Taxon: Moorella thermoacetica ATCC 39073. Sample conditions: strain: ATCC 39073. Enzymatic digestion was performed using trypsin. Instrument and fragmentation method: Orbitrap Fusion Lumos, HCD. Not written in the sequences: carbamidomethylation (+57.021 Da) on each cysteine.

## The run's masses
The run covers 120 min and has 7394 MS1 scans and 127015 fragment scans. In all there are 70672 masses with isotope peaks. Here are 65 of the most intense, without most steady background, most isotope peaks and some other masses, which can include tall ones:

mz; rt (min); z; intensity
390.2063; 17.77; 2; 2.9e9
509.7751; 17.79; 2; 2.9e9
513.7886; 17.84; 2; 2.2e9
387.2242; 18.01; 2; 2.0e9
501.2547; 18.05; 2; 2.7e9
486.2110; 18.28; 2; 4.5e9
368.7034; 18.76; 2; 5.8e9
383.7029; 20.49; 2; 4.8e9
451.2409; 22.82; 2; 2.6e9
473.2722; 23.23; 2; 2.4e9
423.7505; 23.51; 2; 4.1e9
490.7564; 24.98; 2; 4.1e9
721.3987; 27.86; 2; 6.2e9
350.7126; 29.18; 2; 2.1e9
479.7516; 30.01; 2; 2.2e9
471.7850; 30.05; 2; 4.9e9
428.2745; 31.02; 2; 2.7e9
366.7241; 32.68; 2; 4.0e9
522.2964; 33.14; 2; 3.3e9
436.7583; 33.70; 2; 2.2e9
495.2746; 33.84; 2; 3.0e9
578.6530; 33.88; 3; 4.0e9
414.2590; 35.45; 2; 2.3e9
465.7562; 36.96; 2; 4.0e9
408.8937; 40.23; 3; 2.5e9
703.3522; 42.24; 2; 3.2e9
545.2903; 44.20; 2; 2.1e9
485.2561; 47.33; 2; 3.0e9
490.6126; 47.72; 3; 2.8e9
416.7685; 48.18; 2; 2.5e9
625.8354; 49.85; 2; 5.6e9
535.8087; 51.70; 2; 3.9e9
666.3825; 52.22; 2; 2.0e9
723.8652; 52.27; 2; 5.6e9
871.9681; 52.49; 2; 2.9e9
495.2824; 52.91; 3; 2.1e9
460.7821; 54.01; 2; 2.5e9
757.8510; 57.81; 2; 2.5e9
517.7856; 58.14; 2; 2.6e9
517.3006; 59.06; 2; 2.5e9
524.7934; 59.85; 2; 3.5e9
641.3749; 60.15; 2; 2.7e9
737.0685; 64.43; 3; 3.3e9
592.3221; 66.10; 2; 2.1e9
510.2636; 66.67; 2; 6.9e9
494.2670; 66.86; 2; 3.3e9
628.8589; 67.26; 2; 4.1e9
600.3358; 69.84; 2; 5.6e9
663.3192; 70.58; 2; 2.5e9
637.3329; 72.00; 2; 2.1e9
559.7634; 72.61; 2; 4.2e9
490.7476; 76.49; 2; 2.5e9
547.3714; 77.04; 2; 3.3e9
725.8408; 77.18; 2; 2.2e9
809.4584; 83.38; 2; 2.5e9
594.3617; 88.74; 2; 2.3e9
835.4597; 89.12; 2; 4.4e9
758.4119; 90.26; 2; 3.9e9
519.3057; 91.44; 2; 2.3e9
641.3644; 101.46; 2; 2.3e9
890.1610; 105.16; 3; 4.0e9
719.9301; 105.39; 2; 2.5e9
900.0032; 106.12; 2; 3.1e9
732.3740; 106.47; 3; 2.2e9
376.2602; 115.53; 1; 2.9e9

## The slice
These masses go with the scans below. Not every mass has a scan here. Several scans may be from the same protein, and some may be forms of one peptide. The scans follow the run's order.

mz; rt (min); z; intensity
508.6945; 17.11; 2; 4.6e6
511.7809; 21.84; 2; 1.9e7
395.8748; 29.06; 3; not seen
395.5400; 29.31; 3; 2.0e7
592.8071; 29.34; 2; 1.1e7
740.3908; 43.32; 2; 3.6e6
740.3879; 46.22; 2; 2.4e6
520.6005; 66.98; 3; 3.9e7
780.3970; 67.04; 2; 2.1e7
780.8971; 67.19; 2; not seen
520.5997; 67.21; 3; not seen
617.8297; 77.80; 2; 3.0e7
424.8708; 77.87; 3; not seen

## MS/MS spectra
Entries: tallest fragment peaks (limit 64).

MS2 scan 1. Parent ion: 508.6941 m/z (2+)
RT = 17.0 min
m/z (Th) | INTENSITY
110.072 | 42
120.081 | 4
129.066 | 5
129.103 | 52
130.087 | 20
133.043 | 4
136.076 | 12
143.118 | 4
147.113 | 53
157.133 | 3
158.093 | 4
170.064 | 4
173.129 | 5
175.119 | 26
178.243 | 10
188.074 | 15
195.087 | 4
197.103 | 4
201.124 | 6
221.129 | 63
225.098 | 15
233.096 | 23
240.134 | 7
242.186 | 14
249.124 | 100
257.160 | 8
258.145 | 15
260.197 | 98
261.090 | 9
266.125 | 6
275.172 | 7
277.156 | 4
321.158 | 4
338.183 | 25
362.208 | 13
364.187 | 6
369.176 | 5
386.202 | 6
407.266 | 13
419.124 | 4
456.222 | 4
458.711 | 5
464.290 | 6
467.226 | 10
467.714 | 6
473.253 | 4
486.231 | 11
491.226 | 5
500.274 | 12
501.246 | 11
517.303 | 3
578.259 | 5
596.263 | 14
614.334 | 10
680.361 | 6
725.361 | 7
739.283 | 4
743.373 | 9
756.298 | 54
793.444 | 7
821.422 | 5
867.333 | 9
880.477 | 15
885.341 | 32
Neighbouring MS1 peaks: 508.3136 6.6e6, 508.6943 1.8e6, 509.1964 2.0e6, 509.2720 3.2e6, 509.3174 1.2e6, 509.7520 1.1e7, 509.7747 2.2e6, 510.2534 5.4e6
What it could be:
- MECEEYR (confident, 99%)
From: Glutamine synthetase (Moth_1294, Q2RIY1)
Fragment assignments: {"133.043": "immonium C(cam)", "136.076": "immonium Y", "158.093": "y1-NH3", "175.119": "y1", "233.096": "a2", "261.090": "b2", "321.158": "y2-NH3", "338.183": "y2", "419.124": "internal ECE", "467.226": "y3", "578.259": "y4-H2O", "596.263": "y4", "756.298": "y5", "867.333": "y6-H2O", "885.341": "y6"}
Likely interfering peptide: HSLYLEQK (2+, m/z 509.27): y1 147.113, b2 225.098, y2 275.172, b4 501.246, b5 614.334, y5 680.361, b6 743.373, y6 793.444, y7 880.477

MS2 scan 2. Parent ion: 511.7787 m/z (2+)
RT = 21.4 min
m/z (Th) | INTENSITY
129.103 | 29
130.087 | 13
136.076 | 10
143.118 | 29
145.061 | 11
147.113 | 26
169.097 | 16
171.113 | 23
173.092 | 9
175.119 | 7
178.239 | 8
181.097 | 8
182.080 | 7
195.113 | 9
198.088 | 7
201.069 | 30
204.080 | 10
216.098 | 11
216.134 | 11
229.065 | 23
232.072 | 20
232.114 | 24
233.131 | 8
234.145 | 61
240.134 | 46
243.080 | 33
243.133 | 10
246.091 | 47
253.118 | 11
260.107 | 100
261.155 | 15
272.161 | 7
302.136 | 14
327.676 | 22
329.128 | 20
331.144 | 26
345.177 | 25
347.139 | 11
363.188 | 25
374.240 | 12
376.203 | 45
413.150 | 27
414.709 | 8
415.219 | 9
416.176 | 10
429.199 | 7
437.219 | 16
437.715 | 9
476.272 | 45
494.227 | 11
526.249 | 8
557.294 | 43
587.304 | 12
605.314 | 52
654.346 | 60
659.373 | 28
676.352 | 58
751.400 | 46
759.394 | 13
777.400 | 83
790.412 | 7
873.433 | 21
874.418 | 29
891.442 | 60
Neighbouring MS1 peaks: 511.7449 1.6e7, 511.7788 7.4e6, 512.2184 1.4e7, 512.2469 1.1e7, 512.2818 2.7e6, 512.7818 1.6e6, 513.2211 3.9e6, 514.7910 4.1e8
What it could be:
- GLTPPPPTDK (confident, 99%)
From: Glutamine synthetase (Moth_1294, Q2RIY1)
Fragment assignments: {"129.103": "y1-H2O", "130.087": "y1-NH3", "143.118": "a2", "147.113": "y1", "171.113": "b2", "272.161": "b3", "327.676": "y6++", "345.177": "y3-H2O", "363.188": "y3", "376.203": "y7++", "557.294": "y5", "654.346": "y6", "751.400": "y7"}
Likely interfering peptide: MNTAELESK (2+, m/z 511.74): y2 234.145, b2 246.091, b3 347.139, y4 476.272, y5 605.314, y6 676.352, y7 777.400, y8 891.442

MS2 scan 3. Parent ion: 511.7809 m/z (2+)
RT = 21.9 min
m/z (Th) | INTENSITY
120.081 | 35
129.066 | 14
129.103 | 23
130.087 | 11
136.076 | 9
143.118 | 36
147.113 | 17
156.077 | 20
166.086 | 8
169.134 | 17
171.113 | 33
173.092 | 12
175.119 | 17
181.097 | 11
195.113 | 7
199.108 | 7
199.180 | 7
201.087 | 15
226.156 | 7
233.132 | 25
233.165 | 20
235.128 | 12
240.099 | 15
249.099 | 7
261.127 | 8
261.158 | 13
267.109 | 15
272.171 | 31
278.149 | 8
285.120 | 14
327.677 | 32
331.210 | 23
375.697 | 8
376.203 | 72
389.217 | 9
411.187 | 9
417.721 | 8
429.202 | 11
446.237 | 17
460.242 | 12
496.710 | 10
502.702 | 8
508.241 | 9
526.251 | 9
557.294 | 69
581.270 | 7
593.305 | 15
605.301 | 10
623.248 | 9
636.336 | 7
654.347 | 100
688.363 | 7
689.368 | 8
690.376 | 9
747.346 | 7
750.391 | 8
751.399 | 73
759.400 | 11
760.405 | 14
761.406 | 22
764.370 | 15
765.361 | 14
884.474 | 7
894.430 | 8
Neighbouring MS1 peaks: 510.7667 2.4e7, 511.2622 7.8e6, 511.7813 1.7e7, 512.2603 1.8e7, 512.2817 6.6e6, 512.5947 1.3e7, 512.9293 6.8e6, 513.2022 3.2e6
The same precursor as scan 2 and at about the same time. Shared peaks include scan 2's b2, y1, y5, y6, y6++, y7 and y7++.
What it could be:
- GLTPPPPTDK (confident, 99%)
From: Glutamine synthetase (Moth_1294, Q2RIY1)
Fragment assignments: {"129.103": "y1-H2O", "130.087": "y1-NH3", "143.118": "a2", "147.113": "y1", "171.113": "b2", "181.097": "internal TP-H2O", "195.113": "internal PP", "199.108": "internal TP", "327.677": "y6++", "376.203": "y7++", "389.217": "internal PPPP", "411.187": "internal PPTD", "417.721": "y8-H2O++", "460.242": "y4", "508.241": "internal PPPTD", "557.294": "y5", "636.336": "y6-H2O", "654.347": "y6", "751.399": "y7"}

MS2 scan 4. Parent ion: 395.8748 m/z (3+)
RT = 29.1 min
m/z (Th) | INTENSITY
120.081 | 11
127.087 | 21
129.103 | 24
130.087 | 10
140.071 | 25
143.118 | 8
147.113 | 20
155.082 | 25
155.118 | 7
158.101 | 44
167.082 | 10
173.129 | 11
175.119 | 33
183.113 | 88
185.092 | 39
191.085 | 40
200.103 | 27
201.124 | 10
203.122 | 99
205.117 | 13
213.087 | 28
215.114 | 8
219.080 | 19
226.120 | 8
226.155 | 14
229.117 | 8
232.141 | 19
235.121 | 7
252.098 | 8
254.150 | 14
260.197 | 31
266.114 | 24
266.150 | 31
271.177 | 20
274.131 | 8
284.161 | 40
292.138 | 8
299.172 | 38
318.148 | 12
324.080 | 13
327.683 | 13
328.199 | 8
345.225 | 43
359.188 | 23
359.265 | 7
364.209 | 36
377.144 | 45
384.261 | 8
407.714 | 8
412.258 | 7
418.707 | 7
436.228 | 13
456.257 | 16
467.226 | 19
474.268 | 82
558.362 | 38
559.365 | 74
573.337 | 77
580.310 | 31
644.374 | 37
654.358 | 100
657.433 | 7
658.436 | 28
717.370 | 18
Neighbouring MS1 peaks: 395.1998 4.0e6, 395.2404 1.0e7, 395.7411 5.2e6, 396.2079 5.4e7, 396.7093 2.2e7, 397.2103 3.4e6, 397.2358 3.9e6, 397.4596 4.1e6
What it could be:
- EALGPHIYER picked at isotope +1 (probable, 90%)
From: Glutamine synthetase (Moth_1294, Q2RIY1)
Fragment assignments: {"175.119": "y1", "359.188": "y5++", "407.714": "y6++", "436.228": "y7++", "467.226": "y3", "580.310": "y4", "717.370": "y5"}

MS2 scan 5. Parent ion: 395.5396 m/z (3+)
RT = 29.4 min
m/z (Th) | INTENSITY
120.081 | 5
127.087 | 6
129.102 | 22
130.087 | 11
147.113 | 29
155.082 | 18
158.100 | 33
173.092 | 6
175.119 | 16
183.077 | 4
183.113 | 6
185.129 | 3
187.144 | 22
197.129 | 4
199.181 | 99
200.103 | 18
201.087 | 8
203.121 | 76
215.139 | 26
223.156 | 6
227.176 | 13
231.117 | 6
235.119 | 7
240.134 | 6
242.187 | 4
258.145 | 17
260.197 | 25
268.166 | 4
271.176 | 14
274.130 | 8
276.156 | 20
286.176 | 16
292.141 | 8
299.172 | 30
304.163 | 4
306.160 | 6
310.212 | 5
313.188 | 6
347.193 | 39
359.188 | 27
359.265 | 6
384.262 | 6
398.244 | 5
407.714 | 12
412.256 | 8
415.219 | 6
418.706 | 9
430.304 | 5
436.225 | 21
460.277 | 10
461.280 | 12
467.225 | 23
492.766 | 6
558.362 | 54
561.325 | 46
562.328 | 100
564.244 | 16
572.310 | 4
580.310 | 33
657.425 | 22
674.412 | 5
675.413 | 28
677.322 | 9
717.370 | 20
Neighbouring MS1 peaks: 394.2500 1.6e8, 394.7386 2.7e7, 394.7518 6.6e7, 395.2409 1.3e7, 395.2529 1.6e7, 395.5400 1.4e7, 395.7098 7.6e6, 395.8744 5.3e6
What it could be:
- EALGPHIYER (confident, 99%)
From: Glutamine synthetase (Moth_1294, Q2RIY1)
Fragment assignments: {"173.092": "a2", "175.119": "y1", "183.077": "b2-H2O", "201.087": "b2", "286.176": "a3", "304.163": "y2", "359.188": "y5++", "407.714": "y6++", "436.225": "y7++", "467.225": "y3", "492.766": "y8++", "580.310": "y4", "717.370": "y5"}
Likely interfering peptide: MVGAAVLK (2+, m/z 394.74): y1 147.113, b2 231.117, y2 260.197, y3 359.265, y4 430.304, y6 558.362, y7 657.425

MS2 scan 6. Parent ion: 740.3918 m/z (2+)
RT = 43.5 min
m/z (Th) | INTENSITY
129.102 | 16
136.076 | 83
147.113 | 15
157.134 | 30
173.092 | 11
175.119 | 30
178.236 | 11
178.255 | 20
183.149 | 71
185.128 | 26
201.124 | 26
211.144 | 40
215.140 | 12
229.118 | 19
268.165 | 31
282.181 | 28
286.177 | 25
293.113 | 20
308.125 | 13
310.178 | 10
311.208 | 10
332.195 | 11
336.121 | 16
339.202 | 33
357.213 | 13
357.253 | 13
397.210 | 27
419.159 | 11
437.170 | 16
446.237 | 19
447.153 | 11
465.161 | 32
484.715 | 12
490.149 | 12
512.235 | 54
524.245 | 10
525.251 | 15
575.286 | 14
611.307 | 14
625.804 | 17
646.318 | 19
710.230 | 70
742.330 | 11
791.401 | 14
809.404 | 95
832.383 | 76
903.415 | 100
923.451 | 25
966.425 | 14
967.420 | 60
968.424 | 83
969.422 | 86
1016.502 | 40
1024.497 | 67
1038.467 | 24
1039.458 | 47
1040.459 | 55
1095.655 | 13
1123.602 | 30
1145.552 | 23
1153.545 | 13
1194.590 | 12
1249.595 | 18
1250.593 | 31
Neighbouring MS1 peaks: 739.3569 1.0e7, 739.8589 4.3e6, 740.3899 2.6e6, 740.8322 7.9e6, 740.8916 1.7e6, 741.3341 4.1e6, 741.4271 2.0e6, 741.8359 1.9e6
What it could be:
- ALTAVTNPTVN[+0.9840]SYK (confident, 99%)
From: Glutamine synthetase (Moth_1294, Q2RIY1)
Fragment assignments: {"129.102": "y1-H2O", "136.076": "immonium Y", "147.113": "y1", "157.134": "a2", "185.128": "b2", "268.165": "b3-H2O", "286.177": "b3", "310.178": "y2", "339.202": "b4-H2O", "357.213": "b4", "397.210": "y3", "512.235": "y4", "611.307": "y5", "791.401": "y7-H2O", "809.404": "y7", "923.451": "y8", "1024.497": "y9", "1194.590": "y11"}

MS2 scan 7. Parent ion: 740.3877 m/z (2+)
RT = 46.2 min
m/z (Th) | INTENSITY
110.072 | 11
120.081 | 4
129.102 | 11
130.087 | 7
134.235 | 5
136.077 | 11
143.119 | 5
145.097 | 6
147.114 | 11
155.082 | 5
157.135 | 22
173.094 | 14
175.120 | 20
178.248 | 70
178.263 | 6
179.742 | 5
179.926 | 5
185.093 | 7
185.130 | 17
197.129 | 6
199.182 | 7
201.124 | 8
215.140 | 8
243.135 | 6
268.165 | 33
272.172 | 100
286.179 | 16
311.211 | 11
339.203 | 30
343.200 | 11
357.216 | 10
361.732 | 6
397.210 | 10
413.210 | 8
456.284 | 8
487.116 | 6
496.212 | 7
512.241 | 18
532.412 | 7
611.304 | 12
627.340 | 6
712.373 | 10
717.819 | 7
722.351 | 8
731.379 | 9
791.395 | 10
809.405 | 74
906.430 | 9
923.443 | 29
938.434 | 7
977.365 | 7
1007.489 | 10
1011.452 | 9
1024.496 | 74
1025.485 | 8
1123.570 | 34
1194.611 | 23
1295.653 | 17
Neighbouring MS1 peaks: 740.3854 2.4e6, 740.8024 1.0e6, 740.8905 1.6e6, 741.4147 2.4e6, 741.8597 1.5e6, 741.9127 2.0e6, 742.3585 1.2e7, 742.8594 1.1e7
Same precursor as scan 6, but 3 min later. The peaks in common include scan 6's y1, y3, y4, y5, y7, y8, y9 and y11.
What it could be:
- ALTAVTNPTVN[+0.9840]SYK (confident, 99%)
From: Glutamine synthetase (Moth_1294, Q2RIY1)
Fragment assignments: {"129.102": "y1-H2O", "130.087": "y1-NH3", "136.077": "immonium Y", "145.097": "internal TA-CO", "147.114": "y1", "155.082": "internal TA-H2O", "157.135": "a2", "173.094": "internal TA", "185.130": "b2", "197.129": "internal LT-H2O", "201.124": "internal VT", "215.140": "internal LT", "268.165": "b3-H2O", "286.179": "b3", "339.203": "b4-H2O", "357.216": "b4", "397.210": "y3", "456.284": "b5", "512.241": "y4", "611.304": "y5", "731.379": "prec-H2O++", "791.395": "y7-H2O", "809.405": "y7", "906.430": "y8-NH3", "923.443": "y8", "1007.489": "y9-NH3", "1024.496": "y9", "1123.570": "y10", "1194.611": "y11", "1295.653": "y12"}

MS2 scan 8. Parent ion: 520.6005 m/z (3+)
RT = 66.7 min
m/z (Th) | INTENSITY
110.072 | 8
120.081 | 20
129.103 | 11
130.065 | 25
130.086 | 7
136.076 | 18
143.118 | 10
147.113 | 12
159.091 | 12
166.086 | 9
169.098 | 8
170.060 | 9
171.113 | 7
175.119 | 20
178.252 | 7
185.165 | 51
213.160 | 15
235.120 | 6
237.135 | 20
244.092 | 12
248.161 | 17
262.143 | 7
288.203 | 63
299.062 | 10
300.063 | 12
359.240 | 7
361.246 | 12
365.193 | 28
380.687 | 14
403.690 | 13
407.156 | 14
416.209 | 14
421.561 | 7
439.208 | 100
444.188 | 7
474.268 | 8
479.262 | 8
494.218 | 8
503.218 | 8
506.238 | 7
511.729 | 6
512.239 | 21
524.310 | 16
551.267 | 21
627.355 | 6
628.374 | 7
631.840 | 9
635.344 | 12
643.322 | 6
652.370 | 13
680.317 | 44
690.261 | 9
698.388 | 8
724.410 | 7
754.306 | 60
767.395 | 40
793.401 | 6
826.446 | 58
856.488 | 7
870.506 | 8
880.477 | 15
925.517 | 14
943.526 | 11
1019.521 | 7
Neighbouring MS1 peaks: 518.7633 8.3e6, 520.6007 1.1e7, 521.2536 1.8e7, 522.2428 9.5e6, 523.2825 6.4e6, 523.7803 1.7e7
What it could be:
- VHQWEIDQYLTK (confident, 99%)
From: Glutamine synthetase (Moth_1294, Q2RIY1)
Fragment assignments: {"110.072": "immonium H", "129.103": "y1-H2O", "130.086": "y1-NH3", "136.076": "immonium Y", "147.113": "y1", "159.091": "immonium W", "237.135": "b2", "248.161": "y2", "361.246": "y3", "365.193": "b3", "407.156": "internal DQY", "444.188": "internal QWE", "524.310": "y4", "635.344": "y5-NH3", "652.370": "y5", "680.317": "b5", "767.395": "y6", "793.401": "b6", "880.477": "y7"}
Likely interfering peptide: IVGAAGYFLK (2+, m/z 519.80): b2 213.160, y5 627.355, y6 698.388, y8 826.446, y9 925.517

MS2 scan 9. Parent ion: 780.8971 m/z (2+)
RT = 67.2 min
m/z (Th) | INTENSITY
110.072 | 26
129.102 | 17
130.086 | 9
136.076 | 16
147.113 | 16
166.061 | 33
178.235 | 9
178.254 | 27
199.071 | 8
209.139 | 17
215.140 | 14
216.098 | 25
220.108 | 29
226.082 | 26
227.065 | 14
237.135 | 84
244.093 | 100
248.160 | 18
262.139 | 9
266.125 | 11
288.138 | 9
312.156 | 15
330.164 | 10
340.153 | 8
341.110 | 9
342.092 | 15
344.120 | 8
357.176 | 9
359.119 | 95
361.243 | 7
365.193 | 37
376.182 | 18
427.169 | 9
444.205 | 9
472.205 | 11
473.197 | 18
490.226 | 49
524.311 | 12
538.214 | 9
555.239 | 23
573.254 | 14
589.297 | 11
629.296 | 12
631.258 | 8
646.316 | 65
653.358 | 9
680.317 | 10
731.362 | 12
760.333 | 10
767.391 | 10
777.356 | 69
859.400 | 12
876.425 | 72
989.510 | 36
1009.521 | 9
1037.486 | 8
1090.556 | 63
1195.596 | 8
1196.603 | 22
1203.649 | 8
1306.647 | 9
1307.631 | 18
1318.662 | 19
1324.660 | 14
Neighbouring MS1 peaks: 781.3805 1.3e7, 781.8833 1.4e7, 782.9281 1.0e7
What it could be:
- VHQWEIDQYLTK picked at isotope +1 (probable, 85%)
- VHQWEIDQ[+0.9840]YLTK (unlikely, 10%)
From: Glutamine synthetase (Moth_1294, Q2RIY1)
Fragment assignments (first sequence): {"110.072": "immonium H", "129.102": "y1-H2O", "130.086": "y1-NH3", "136.076": "immonium Y", "147.113": "y1", "209.139": "a2", "237.135": "b2", "248.160": "y2", "357.176": "internal IDQ", "361.243": "y3", "365.193": "b3", "524.311": "y4", "589.297": "y9-H2O++", "680.317": "b5", "767.391": "y6", "1009.521": "y8", "1195.596": "y9", "1196.603": "y9 M+1", "1306.647": "y10-NH3"}

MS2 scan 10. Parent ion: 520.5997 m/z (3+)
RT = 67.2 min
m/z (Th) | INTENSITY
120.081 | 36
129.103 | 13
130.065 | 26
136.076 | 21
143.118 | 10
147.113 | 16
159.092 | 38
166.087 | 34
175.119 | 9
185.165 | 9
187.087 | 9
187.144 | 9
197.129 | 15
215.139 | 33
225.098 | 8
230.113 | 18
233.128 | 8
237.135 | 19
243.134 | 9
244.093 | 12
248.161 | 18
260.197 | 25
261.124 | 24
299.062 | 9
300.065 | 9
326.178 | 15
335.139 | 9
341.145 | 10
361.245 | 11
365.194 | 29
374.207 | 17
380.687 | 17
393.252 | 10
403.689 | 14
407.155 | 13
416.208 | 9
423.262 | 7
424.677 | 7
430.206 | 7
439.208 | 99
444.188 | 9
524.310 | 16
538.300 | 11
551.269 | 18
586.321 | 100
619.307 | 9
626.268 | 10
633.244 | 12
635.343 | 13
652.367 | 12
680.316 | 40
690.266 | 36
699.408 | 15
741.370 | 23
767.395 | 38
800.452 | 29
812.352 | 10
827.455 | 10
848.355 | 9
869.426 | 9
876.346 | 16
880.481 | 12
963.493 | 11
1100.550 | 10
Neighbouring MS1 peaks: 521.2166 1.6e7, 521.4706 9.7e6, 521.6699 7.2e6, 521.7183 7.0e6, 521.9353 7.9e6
The same precursor as scan 8 and at about the same time. The peaks in common include that scan's b5, y1, y2, y3, y4, y5, y6 and y7.
What it could be:
- VHQWEIDQYLTK (confident, 99%)
From: Glutamine synthetase (Moth_1294, Q2RIY1)
Fragment assignments: {"129.103": "y1-H2O", "136.076": "immonium Y", "147.113": "y1", "159.092": "immonium W", "237.135": "b2", "248.161": "y2", "361.245": "y3", "365.194": "b3", "407.155": "internal DQY", "444.188": "internal QWE", "524.310": "y4", "551.269": "b4", "635.343": "y5-NH3", "652.367": "y5", "680.316": "b5", "767.395": "y6", "880.481": "y7"}

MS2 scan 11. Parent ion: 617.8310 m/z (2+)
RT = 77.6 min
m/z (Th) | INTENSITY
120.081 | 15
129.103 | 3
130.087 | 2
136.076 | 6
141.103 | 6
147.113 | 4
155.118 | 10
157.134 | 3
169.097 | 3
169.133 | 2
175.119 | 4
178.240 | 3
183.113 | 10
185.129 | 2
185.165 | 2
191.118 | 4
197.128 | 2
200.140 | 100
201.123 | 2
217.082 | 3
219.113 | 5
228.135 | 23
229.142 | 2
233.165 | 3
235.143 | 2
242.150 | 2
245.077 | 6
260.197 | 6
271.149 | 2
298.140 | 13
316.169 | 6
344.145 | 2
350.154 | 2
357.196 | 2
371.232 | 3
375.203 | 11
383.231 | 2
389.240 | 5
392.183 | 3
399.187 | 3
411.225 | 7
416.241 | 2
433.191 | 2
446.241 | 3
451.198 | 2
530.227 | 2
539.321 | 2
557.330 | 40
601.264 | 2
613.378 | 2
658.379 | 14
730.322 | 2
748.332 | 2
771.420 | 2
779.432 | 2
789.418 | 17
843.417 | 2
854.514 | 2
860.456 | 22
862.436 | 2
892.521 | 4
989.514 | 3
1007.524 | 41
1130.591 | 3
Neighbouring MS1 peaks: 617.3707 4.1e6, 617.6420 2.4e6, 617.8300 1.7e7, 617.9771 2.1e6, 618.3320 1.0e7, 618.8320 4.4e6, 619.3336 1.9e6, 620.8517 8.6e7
What it could be:
- NIFAMTPAELK (confident, 99%)
From: Glutamine synthetase (Moth_1294, Q2RIY1)
Fragment assignments: {"120.081": "immonium F", "129.103": "y1-H2O", "130.087": "y1-NH3", "141.103": "internal PA-CO", "147.113": "y1", "169.097": "internal PA", "191.118": "internal FA-CO", "200.140": "a2", "219.113": "internal FA", "228.135": "b2", "260.197": "y2", "298.140": "internal PAE", "350.154": "internal FAM", "357.196": "b3-H2O", "371.232": "y3-H2O", "375.203": "b3", "389.240": "y3", "399.187": "internal TPAE", "411.225": "internal PAEL", "446.241": "b4", "451.198": "internal FAMT", "539.321": "y5-H2O", "557.330": "y5", "658.379": "y6", "789.418": "y7", "860.456": "y8", "989.514": "y9-H2O", "1007.524": "y9"}

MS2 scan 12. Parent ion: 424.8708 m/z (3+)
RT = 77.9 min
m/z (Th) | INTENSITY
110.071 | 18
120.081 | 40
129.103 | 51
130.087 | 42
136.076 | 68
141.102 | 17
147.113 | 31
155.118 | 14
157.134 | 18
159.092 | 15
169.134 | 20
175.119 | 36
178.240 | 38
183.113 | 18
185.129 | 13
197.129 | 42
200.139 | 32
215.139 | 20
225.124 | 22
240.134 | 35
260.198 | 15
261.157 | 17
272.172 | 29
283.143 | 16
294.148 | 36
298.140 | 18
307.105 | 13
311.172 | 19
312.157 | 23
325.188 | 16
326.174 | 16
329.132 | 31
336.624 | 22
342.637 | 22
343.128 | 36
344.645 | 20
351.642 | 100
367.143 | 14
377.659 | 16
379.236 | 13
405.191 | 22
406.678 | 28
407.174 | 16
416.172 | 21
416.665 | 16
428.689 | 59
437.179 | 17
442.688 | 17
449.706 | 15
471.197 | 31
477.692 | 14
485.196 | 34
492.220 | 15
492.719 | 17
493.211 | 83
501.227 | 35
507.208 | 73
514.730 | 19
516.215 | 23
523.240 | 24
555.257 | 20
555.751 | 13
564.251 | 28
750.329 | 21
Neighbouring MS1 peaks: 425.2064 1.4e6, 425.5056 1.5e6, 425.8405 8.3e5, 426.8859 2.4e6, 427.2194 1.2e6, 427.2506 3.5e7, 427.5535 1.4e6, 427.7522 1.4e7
What it could be:
- NIFAMTPAELK + a calcium ion in place of two protons (+37.947 Da) (site open) (possible, 40%)
From: Glutamine synthetase (Moth_1294, Q2RIY1), if the peptide is right
Fragment assignments: {"120.081": "immonium F", "129.103": "y1-H2O", "130.087": "y1-NH3", "147.113": "y1", "200.139": "a2", "260.198": "y2", "298.140": "y5++", "449.706": "y8++", "514.730": "y9-NH3++", "523.240": "y9++"}

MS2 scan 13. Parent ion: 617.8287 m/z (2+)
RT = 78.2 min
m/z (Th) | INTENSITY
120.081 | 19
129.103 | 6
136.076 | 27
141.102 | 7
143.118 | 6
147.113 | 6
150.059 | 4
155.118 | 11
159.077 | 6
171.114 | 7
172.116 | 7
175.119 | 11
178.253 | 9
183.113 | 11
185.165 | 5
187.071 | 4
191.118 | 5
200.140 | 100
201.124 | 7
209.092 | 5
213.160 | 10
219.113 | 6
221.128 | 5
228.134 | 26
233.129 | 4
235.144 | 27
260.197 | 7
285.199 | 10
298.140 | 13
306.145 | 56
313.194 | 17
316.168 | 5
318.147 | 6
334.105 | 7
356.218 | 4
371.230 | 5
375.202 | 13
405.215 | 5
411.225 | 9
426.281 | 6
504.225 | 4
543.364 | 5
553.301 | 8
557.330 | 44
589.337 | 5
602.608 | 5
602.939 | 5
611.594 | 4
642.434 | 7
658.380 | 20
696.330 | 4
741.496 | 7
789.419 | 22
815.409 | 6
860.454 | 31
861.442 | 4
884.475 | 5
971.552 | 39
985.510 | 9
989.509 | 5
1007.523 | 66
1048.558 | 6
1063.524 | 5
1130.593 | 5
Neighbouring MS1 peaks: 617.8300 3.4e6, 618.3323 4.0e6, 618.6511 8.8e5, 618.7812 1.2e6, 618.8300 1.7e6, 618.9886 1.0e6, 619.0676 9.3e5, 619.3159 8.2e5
Same precursor as scan 11. The peaks in common include scan 11's b3, y1, y2, y5, y6, y7, y8 and y9.
What it could be:
- NIFAMTPAELK (confident, 99%)
From: Glutamine synthetase (Moth_1294, Q2RIY1)
Fragment assignments: {"120.081": "immonium F", "129.103": "y1-H2O", "147.113": "y1", "191.118": "internal FA-CO", "200.140": "a2", "219.113": "internal FA", "228.134": "b2", "260.197": "y2", "298.140": "internal PAE", "371.230": "y3-H2O", "375.202": "b3", "411.225": "internal PAEL", "557.330": "y5", "658.380": "y6", "789.419": "y7", "860.454": "y8", "989.509": "y9-H2O", "1007.523": "y9"}

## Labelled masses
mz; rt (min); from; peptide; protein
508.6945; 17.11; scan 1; MECEEYR; Glutamine synthetase (Q2RIY1)
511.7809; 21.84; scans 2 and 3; GLTPPPPTDK; Glutamine synthetase (Q2RIY1)
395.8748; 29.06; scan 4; EALGPHIYER picked at isotope +1; Glutamine synthetase (Q2RIY1)
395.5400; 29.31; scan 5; EALGPHIYER; Glutamine synthetase (Q2RIY1)
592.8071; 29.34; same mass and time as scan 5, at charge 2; EALGPHIYER; Glutamine synthetase (Q2RIY1)
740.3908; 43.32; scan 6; ALTAVTNPTVN[+0.9840]SYK; Glutamine synthetase (Q2RIY1)
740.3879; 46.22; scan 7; ALTAVTNPTVN[+0.9840]SYK; Glutamine synthetase (Q2RIY1)
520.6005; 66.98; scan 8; VHQWEIDQYLTK; Glutamine synthetase (Q2RIY1)
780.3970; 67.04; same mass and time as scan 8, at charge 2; VHQWEIDQYLTK; Glutamine synthetase (Q2RIY1)
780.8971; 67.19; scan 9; VHQWEIDQYLTK picked at isotope +1; Glutamine synthetase (Q2RIY1)
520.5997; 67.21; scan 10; VHQWEIDQYLTK; Glutamine synthetase (Q2RIY1)
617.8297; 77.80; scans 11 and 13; NIFAMTPAELK; Glutamine synthetase (Q2RIY1)
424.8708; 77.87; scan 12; NIFAMTPAELK plus a calcium ion in place of two protons (+37.947 Da), site not determined (only a guess); Glutamine synthetase (Q2RIY1), if the peptide is right

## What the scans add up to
- Scans 1, 2, 3, 4, 5, 6, 7, 8, 9, 10, 11 and 13: 6 peptides of Glutamine synthetase (Moth_1294, Q2RIY1). These scans cover residues 284-297, 361-381, 407-416, 423-429 and 432-443 of its 444 residues. Scan 12 may belong here too.